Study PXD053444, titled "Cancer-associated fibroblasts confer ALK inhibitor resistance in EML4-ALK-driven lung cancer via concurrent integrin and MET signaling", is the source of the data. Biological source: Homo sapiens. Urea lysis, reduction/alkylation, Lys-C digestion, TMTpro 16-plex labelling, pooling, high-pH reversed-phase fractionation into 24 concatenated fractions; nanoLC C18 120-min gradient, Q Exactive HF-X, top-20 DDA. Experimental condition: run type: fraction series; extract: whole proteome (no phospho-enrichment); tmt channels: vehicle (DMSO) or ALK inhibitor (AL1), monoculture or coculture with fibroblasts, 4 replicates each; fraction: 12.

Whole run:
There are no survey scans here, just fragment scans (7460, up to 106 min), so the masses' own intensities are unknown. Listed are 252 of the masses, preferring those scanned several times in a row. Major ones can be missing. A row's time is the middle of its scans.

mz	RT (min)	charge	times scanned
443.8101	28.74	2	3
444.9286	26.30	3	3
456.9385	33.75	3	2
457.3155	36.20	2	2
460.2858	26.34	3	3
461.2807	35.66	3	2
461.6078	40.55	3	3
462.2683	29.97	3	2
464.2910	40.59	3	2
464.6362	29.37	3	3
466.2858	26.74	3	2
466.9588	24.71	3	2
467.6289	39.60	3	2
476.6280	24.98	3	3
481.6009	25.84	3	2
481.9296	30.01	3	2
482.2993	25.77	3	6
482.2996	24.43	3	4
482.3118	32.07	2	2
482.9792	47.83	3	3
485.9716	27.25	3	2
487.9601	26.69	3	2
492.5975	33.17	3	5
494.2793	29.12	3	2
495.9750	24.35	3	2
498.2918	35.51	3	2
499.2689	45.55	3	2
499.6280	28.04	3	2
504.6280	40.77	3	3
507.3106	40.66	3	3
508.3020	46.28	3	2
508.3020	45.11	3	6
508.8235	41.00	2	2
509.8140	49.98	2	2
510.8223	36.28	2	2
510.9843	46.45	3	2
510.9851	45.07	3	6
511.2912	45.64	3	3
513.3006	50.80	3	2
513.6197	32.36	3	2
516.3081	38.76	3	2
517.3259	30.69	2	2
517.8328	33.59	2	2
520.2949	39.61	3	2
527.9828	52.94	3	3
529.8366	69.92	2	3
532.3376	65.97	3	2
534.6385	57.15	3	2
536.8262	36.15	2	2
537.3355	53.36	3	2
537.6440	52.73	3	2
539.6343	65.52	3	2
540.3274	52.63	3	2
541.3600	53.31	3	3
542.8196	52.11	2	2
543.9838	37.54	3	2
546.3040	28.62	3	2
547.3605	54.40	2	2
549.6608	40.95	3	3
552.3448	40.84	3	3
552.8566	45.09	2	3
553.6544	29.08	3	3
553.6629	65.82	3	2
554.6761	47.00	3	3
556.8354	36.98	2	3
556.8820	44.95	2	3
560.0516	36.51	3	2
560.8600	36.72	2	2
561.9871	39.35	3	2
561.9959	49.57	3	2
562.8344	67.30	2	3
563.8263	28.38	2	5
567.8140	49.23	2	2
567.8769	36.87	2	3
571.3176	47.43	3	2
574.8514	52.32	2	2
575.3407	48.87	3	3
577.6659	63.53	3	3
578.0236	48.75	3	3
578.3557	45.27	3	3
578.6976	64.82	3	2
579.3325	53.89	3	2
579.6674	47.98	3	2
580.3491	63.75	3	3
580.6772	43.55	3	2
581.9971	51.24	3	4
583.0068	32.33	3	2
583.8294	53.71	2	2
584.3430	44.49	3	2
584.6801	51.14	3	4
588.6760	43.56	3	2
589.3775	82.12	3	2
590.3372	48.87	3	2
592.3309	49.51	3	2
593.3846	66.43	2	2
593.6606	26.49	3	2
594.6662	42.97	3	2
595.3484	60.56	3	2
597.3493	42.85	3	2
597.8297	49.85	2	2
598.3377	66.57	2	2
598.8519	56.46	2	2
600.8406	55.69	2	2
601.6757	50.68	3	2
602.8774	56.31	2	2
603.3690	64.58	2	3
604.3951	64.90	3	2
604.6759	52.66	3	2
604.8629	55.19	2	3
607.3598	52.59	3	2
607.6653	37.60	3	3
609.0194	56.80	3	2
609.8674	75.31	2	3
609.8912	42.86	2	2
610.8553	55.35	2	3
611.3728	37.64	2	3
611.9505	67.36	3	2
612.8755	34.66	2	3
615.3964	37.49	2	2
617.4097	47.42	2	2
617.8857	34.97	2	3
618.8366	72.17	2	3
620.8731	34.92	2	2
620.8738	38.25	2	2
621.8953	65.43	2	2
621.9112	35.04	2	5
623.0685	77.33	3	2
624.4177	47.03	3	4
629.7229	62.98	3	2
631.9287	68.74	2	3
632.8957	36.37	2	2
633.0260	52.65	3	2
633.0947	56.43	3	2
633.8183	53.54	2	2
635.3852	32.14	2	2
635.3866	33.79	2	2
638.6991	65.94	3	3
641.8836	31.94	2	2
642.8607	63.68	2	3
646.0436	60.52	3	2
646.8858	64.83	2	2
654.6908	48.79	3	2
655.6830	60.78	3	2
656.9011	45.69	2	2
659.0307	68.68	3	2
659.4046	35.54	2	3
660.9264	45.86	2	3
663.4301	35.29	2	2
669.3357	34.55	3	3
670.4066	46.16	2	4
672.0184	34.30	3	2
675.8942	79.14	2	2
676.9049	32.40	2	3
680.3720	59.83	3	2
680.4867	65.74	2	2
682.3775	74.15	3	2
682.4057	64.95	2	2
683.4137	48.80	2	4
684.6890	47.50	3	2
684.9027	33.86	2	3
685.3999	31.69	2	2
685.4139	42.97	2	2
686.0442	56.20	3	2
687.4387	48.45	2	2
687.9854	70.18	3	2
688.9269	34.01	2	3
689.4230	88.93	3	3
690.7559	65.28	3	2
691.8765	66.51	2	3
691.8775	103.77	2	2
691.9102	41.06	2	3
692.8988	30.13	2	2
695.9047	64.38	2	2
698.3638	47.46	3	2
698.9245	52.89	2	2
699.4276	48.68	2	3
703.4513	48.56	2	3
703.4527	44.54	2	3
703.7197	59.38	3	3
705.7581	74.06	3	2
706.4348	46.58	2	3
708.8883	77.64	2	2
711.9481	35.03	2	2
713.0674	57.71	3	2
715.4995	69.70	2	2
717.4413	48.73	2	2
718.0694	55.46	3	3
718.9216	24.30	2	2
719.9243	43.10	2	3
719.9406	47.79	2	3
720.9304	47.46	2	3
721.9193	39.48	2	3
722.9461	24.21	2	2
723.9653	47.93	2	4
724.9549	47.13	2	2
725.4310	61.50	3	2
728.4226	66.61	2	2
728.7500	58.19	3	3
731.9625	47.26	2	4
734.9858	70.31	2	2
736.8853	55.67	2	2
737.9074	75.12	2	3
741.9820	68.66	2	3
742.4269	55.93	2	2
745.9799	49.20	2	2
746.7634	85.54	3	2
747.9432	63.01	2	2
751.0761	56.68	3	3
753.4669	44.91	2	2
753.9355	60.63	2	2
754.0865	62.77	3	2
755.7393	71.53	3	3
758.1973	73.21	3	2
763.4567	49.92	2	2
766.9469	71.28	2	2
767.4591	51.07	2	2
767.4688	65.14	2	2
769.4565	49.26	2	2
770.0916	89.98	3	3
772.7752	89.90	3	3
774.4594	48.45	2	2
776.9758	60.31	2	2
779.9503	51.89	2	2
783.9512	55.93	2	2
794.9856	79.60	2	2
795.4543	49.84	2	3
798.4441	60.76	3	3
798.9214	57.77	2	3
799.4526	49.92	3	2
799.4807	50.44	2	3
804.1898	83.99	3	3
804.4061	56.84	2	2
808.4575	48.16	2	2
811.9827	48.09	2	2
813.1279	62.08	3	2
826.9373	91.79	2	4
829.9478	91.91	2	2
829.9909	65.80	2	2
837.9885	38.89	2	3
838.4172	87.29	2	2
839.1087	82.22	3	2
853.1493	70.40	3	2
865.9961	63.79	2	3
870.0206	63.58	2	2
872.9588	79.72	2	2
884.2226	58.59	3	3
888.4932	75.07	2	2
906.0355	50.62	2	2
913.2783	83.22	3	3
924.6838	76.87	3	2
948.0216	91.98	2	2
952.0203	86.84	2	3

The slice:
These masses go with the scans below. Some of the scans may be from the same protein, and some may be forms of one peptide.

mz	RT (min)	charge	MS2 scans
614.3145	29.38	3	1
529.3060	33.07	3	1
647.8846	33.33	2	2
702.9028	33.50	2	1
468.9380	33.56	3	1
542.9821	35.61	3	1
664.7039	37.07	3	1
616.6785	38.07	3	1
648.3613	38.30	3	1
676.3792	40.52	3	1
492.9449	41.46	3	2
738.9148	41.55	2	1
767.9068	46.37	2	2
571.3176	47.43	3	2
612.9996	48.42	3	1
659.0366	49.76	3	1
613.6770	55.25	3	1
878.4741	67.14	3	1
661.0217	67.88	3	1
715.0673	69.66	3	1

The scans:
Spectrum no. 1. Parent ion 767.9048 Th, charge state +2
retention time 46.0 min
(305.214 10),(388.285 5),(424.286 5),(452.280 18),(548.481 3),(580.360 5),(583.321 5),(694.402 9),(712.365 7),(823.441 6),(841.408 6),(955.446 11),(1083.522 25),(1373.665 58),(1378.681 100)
Identified fragments: 580.360: y2, 694.402: y3, 823.441: y4, 1083.522: y6, 452.280: b1, 583.321: b2, 712.365: b3, 841.408: b4, 955.446: b5, 424.286: a1, 305.214: whole tag
Ranking:
1) [TMTpro]-FMEENEK[TMTpro] [firm]
Source protein: B-cell receptor-associated protein 29 (BCAP29, Q9UHQ4)

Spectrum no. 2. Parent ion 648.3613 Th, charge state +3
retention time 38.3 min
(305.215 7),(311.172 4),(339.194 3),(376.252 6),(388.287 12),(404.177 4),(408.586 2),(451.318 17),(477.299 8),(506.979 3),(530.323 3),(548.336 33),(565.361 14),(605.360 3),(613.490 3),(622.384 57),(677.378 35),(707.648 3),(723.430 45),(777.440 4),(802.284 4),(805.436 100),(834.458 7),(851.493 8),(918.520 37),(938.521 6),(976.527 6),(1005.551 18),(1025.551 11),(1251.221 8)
Identified fragments: 451.318: y1, 565.361: y2, 622.384: y3, 723.430: y4, 851.493: y5, 938.521: y6, 1025.551: y7, 376.252: b1, 477.299: b2, 548.336: b3, 677.378: b4, 805.436: b5, 918.520: b6, 1005.551: b7, 605.360: y3-NH3, 834.458: y5-NH3, 530.323: b3-H2O, 777.440: a5, 404.177: int. SSQT, 305.215: whole tag
Ranking:
1) [TMTpro]-ATAEQISSQTGNK[TMTpro] [firm]
Source protein: 2,4-dienoyl-CoA reductase [(3E)-enoyl-CoA-producing], mitochondrial (DECR1, Q16698)

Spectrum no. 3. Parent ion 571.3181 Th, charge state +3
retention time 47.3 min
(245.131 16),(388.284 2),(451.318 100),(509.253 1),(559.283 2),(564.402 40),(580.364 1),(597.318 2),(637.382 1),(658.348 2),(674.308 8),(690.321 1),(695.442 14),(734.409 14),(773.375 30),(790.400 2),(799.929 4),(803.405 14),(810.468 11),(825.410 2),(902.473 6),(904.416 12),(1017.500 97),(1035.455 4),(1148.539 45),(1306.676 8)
Identified fragments: 451.318: y1, 564.402: y2, 695.442: y3, 810.468: y4, 734.409: y10(2+), 799.929: y11(2+), 245.131: b2, 803.405: b7, 902.473: b8, 1017.500: b9, 509.253: b9(2+), 1148.539: b10
Ranking:
1) IMVSRSEVDMLK[TMTpro] [firm]
Source protein: Annexin A2 (ANXA2, P07355) (or a close relative)

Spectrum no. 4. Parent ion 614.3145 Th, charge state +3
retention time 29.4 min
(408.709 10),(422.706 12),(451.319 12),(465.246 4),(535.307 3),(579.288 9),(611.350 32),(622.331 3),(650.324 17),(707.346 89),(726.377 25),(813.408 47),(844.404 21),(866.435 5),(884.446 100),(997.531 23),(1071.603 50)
Identified fragments: 451.319: y1, 611.350: y2, 726.377: y3, 813.408: y4, 884.446: y5, 997.531: y6, 465.246: b1, 579.288: b3, 650.324: b4, 707.346: b5, 844.404: b6, 422.706: b6(2+), 866.435: y5-H2O, 622.331: a4
Ranking:
1) [TMTpro]-C[Carbamidomethyl]GGAGHIASDC[Carbamidomethyl]K[TMTpro] [firm]
Source protein: Splicing factor 1 (SF1, Q15637)

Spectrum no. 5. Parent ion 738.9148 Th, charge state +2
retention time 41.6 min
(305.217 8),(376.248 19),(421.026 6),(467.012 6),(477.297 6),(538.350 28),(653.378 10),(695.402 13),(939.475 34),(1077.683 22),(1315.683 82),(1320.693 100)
Identified fragments: 538.350: y2, 653.378: y3, 376.248: b1, 477.297: b2, 695.402: b4, 939.475: b6
Ranking:
1) [TMTpro]-ATFAEDSK[TMTpro] [firm]
Source protein: Endothelin-converting enzyme 1 (ECE1, P42892)

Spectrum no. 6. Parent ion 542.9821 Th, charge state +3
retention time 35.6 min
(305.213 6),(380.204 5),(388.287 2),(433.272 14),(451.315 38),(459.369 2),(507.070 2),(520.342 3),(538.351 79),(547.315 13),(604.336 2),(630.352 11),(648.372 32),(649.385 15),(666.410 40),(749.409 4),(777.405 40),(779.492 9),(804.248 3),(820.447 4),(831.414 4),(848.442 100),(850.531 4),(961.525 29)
Identified fragments: 451.315: y1, 538.351: y2, 666.410: y3, 779.492: y4, 850.531: y5, 433.272: b1, 547.315: b2, 777.405: b4, 848.442: b5, 961.525: b6, 520.342: y2-H2O, 649.385: y3-NH3, 630.352: b3-H2O, 831.414: b5-NH3, 749.409: a4, 820.447: a5, 305.213: whole tag
Ranking:
1) [TMTpro]-QNTEALQSK[TMTpro] [firm]
Source protein: 2,4-dienoyl-CoA reductase [(3E)-enoyl-CoA-producing], mitochondrial (DECR1, Q16698)

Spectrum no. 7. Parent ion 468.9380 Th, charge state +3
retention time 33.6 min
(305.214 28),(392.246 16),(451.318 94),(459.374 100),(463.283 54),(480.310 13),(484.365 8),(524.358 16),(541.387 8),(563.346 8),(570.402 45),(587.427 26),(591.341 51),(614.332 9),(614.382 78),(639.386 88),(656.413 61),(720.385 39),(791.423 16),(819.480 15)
Identified fragments: 451.318: y1, 614.382: y2, 392.246: b1, 463.283: b2, 591.341: b3, 720.385: b4, 791.423: b5, 563.346: a3, 305.214: whole tag
Ranking:
1) [TMTpro]-SAQEAYK[TMTpro] [firm]
Source protein: ATP-dependent RNA helicase DDX18 (DDX18, Q9NVP1)

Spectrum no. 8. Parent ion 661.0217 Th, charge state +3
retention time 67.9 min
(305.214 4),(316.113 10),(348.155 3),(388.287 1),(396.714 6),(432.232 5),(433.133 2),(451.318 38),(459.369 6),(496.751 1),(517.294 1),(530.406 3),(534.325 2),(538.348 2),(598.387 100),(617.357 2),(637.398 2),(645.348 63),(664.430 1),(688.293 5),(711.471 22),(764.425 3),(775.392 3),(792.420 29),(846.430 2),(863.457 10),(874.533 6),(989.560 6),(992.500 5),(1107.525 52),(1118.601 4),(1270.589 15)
Identified fragments: 451.318: y1, 598.387: y2, 711.471: y3, 874.533: y4, 989.560: y5, 1118.601: y6, 517.294: b2, 645.348: b3, 792.420: b4, 863.457: b5, 992.500: b6, 1107.525: b7, 1270.589: b8, 775.392: b4-NH3, 846.430: b5-NH3, 617.357: a3, 764.425: a4, 316.113: int. AED, 348.155: int. FAE, 688.293: int. PQFAED, 305.214: whole tag
Ranking:
1) [TMTpro]-DPQFAEDYIFK[TMTpro] [firm]
Source protein: 5'-3' exoribonuclease 2 (XRN2, Q9H0D6)

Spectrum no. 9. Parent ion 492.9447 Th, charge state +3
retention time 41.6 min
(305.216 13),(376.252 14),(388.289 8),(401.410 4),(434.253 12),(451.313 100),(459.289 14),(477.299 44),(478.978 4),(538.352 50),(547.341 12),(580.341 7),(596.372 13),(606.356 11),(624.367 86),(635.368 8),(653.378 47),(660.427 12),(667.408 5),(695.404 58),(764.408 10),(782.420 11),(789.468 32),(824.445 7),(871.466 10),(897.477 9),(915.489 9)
Same neutral mass as scan 5, in a different charge state and at about the same time. Recurring here: scan 5's b1, b2, b4, y2 and y3.
Identified fragments: 538.352: y2, 653.378: y3, 782.420: y4, 376.252: b1, 477.299: b2, 624.367: b3, 695.404: b4, 824.445: b5, 635.368: y3-H2O, 764.408: y4-H2O, 459.289: b2-H2O, 606.356: b3-H2O, 596.372: a3, 667.408: a4, 305.216: whole tag
Ranking:
1) [TMTpro]-ATFAEDSK[TMTpro] [firm]
Source protein: Endothelin-converting enzyme 1 (ECE1, P42892)

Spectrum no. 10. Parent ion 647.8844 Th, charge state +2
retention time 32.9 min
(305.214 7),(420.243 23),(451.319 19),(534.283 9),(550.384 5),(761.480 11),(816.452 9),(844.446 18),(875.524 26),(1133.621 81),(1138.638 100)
Identified fragments: 451.319: y1, 550.384: y2, 761.480: y4, 875.524: y6, 420.243: b1, 534.283: b3, 844.446: b6, 816.452: a6, 305.214: whole tag
Ranking:
1) [TMTpro]-DGGPNVK[TMTpro] [firm]
Source protein: SWI/SNF complex subunit SMARCC2 (SMARCC2, Q8TAQ2)

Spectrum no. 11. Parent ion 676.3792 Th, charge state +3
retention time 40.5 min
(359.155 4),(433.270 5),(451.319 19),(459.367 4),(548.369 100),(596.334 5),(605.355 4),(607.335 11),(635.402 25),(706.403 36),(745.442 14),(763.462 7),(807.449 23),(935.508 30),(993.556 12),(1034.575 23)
Identified fragments: 451.319: y1, 548.369: y2, 635.402: y3, 763.462: y4, 993.556: y6, 433.270: b1, 607.335: b3, 706.403: b4, 807.449: b5, 935.508: b6, 1034.575: b7, 359.155: int. TEQ
Ranking:
1) [TMTpro]-QSSVTQVTEQSPK[TMTpro] [firm]
Source protein: Zinc finger protein 638 (ZNF638, Q14966)

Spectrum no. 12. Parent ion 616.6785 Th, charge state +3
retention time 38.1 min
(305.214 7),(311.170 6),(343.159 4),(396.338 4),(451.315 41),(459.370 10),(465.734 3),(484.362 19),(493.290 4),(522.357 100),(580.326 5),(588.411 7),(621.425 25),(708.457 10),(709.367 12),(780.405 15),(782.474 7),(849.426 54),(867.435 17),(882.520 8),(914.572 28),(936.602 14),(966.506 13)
Identified fragments: 451.315: y1, 522.357: y2, 621.425: y3, 708.457: y4, 882.520: y6, 493.290: b2, 580.326: b3, 709.367: b4, 780.405: b5, 867.435: b6, 966.506: b7, 849.426: b6-H2O, 305.214: whole tag
Ranking:
1) [TMTpro]-TSSEASVSSSVAK[TMTpro] [firm]
Source protein: CDKN2A-interacting protein (CDKN2AIP, Q9NXV6)

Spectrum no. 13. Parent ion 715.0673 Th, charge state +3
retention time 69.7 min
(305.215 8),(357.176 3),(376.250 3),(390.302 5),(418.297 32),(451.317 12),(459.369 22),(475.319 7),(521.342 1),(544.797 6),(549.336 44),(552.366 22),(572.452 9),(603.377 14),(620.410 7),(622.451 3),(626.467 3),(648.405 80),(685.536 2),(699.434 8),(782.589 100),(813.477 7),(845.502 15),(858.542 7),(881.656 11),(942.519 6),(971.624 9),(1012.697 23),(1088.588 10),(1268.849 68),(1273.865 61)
Identified fragments: 451.317: y1, 552.366: y2, 699.434: y3, 813.477: y4, 942.519: y5, 376.250: b1, 475.319: b2, 603.377: b3, 845.502: b5, 1088.588: b7, 305.215: whole tag
Ranking:
1) [TMTpro]-AVQLENELENFTK[TMTpro] [firm]
Source protein: Mitofusin-1 (MFN1, Q8IWA4)

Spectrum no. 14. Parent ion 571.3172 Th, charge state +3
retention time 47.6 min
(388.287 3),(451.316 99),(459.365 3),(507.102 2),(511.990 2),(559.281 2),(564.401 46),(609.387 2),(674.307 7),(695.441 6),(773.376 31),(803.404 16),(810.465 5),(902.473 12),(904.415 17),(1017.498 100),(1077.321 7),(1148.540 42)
The same precursor as scan 3 and at about the same time. The peaks in common include that scan's b7, b8, b9, b10, y1, y2, y3 and y4.
Identified fragments: 451.316: y1, 564.401: y2, 695.441: y3, 810.465: y4, 803.404: b7, 902.473: b8, 1017.498: b9, 1148.540: b10
Ranking:
1) IMVSRSEVDMLK[TMTpro] [good]
Source protein: Annexin A2 (ANXA2, P07355) (or a close relative)

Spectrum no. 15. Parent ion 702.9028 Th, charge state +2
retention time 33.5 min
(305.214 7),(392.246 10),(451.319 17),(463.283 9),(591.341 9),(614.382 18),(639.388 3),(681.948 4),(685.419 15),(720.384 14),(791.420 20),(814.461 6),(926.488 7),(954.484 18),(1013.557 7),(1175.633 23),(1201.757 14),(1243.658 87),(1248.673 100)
The same neutral mass as scan 7, in a different charge state and at about the same time. Shared peaks include that scan's b1, b2, b3, b4, b5, y1 and y2.
Identified fragments: 451.319: y1, 614.382: y2, 685.419: y3, 814.461: y4, 1013.557: y6, 392.246: b1, 463.283: b2, 591.341: b3, 720.384: b4, 791.420: b5, 954.484: b6, 926.488: a6, 305.214: whole tag
Ranking:
1) [TMTpro]-SAQEAYK[TMTpro] [firm]
Source protein: ATP-dependent RNA helicase DDX18 (DDX18, Q9NVP1)

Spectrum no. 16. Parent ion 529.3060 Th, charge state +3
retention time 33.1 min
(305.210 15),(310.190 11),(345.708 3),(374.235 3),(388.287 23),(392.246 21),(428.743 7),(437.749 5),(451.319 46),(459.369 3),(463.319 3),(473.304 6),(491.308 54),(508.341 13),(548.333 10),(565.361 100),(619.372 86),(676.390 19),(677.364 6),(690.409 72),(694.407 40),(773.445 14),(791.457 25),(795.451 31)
Identified fragments: 451.319: y1, 565.361: y2, 694.407: y3, 795.451: y4, 392.246: b1, 619.372: b3, 690.409: b4, 791.457: b5, 548.333: y2-NH3, 676.390: y3-H2O, 473.304: b2-H2O, 773.445: b5-H2O, 463.319: a2
Ranking:
1) [TMTpro]-SVQATTENK[TMTpro] [firm]
Source protein: Delta(3,5)-Delta(2,4)-dienoyl-CoA isomerase, mitochondrial (ECH1, Q13011)

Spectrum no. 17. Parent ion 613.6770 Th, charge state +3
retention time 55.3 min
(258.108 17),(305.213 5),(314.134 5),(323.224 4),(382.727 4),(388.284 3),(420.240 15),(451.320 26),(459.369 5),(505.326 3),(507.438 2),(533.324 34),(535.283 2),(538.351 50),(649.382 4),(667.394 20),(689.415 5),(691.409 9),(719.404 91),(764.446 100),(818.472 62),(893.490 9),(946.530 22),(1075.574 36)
Identified fragments: 451.320: y1, 538.351: y2, 667.394: y3, 764.446: y4, 382.727: y4(2+), 893.490: y5, 420.240: b1, 533.324: b2, 719.404: b3, 818.472: b4, 946.530: b5, 1075.574: b6, 649.382: y3-H2O, 505.326: a2, 691.409: a3, 258.108: int. QE, 314.134: int. PES, 305.213: whole tag
Ranking:
1) [TMTpro]-DIWVQEPESK[TMTpro] [firm]
Source protein: Amine oxidase [flavin-containing] A (MAOA, P21397)

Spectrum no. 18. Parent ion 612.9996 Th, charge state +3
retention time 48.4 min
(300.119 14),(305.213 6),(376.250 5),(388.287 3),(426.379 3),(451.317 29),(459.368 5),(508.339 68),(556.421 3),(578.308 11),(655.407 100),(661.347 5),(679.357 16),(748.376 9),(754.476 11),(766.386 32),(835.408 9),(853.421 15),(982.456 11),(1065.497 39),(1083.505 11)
Identified fragments: 451.317: y1, 508.339: y2, 655.407: y3, 754.476: y4, 376.250: b1, 578.308: b3, 679.357: b4, 766.386: b5, 853.421: b6, 982.456: b7, 1083.505: b8, 661.347: b4-H2O, 748.376: b5-H2O, 835.408: b6-H2O, 1065.497: b8-H2O, 305.213: whole tag
Ranking:
1) [TMTpro]-ASDTSSETVFGK[TMTpro] [firm]
Source protein: Leucine zipper protein 1 (LUZP1, Q86V48)

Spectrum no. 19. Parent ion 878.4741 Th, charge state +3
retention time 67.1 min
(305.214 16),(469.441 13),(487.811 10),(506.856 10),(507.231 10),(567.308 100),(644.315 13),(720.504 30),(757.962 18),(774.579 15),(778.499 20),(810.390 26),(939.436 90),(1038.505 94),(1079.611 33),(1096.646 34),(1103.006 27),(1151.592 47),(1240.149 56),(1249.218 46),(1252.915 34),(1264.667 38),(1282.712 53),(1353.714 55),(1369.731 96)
Identified fragments: 720.504: y3, 1096.646: y6, 1282.712: y8, 1369.731: y9, 567.308: b2, 810.390: b5, 939.436: b6, 1038.505: b7, 1151.592: b8, 1264.667: b9, 1079.611: y6-NH3, 305.214: whole tag
Ranking:
1) [TMTpro]-FDGGEEVLISGEFNDLRK[TMTpro] [firm]
Source protein: 2,4-dienoyl-CoA reductase [(3E)-enoyl-CoA-producing], mitochondrial (DECR1, Q16698)

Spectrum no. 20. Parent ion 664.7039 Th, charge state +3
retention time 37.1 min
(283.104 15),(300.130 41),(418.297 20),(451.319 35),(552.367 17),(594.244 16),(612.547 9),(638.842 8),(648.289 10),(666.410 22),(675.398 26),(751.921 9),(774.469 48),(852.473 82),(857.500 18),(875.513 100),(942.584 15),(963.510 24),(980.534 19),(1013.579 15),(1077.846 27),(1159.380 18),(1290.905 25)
Identified fragments: 451.319: y1, 552.367: y2, 666.410: y3, 852.473: y5, 980.534: y6, 418.297: b1, 675.398: b3, 774.469: b4, 875.513: b5, 963.510: y6-NH3, 857.500: b5-H2O
Ranking:
1) [TMTpro]-LQEVTHQGENTK[TMTpro] [firm]
Source protein: Vacuolar protein sorting-associated protein 8 homolog (VPS8, Q8N3P4)

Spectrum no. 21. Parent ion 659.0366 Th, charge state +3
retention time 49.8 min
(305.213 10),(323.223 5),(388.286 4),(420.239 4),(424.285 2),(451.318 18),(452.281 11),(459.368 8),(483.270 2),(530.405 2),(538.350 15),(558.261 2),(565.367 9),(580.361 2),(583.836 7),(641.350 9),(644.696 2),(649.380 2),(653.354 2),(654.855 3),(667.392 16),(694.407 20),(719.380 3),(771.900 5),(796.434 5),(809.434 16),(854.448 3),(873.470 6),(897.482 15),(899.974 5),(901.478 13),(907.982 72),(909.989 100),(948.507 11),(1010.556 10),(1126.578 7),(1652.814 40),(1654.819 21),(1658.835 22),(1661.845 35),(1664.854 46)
Identified fragments: 451.318: y1, 538.350: y2, 667.392: y3, 796.434: y4, 897.482: y5, 1010.556: y6, 583.836: y7(2+), 641.350: y8(2+), 452.281: b1, 565.367: b2, 694.407: b3, 809.434: b4, 483.270: b5(2+), 654.855: b8(2+), 719.380: b9(2+), 649.380: y3-H2O, 948.507: b5-NH3, 424.285: a1, 653.354: parent-NH3(3+), 305.213: whole tag
Ranking:
1) [TMTpro]-FIEDRITEESK[TMTpro] [firm]
Source protein: N-alpha-acetyltransferase 25, NatB auxiliary subunit (NAA25, Q14CX7)

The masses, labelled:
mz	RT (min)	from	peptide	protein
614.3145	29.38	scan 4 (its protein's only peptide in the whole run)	[TMTpro]-C[Carbamidomethyl]GGAGHIASDC[Carbamidomethyl]K[TMTpro]	SF1 (rests on one peptide)
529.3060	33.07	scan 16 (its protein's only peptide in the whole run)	[TMTpro]-SVQATTENK[TMTpro]	ECH1 (rests on one peptide)
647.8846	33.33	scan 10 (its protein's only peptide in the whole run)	[TMTpro]-DGGPNVK[TMTpro]	SMARCC2 (rests on one peptide)
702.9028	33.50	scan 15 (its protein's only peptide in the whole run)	[TMTpro]-SAQEAYK[TMTpro]	DDX18 (rests on one peptide)
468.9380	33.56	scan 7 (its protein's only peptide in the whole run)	[TMTpro]-SAQEAYK[TMTpro]	DDX18 (rests on one peptide)
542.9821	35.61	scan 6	[TMTpro]-QNTEALQSK[TMTpro]	DECR1
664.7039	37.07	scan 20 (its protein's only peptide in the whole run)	[TMTpro]-LQEVTHQGENTK[TMTpro]	VPS8 (rests on one peptide)
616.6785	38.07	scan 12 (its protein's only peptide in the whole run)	[TMTpro]-TSSEASVSSSVAK[TMTpro]	CDKN2AIP (rests on one peptide)
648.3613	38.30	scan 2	[TMTpro]-ATAEQISSQTGNK[TMTpro]	DECR1
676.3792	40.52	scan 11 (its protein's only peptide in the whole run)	[TMTpro]-QSSVTQVTEQSPK[TMTpro]	ZNF638 (rests on one peptide)
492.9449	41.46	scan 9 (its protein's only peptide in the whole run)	[TMTpro]-ATFAEDSK[TMTpro]	ECE1 (rests on one peptide)
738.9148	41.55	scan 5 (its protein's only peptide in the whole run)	[TMTpro]-ATFAEDSK[TMTpro]	ECE1 (rests on one peptide)
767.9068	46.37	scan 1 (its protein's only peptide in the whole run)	[TMTpro]-FMEENEK[TMTpro]	BCAP29 (rests on one peptide)
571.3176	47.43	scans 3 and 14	IMVSRSEVDMLK[TMTpro]	ANXA2 (or a close relative)
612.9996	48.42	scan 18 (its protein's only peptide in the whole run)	[TMTpro]-ASDTSSETVFGK[TMTpro]	LUZP1 (rests on one peptide)
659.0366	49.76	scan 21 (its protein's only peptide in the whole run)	[TMTpro]-FIEDRITEESK[TMTpro]	NAA25 (rests on one peptide)
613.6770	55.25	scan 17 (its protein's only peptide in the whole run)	[TMTpro]-DIWVQEPESK[TMTpro]	MAOA (rests on one peptide)
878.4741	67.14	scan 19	[TMTpro]-FDGGEEVLISGEFNDLRK[TMTpro]	DECR1
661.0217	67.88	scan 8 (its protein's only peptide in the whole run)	[TMTpro]-DPQFAEDYIFK[TMTpro]	XRN2 (rests on one peptide)
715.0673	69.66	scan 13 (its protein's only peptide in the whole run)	[TMTpro]-AVQLENELENFTK[TMTpro]	MFN1 (rests on one peptide)

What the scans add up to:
- Scans 2, 6 and 19: 3 peptides of 2,4-dienoyl-CoA reductase [(3E)-enoyl-CoA-producing], mitochondrial (DECR1, Q16698). These scans cover residues 34-42, 98-110 and 299-316 of its 335 residues.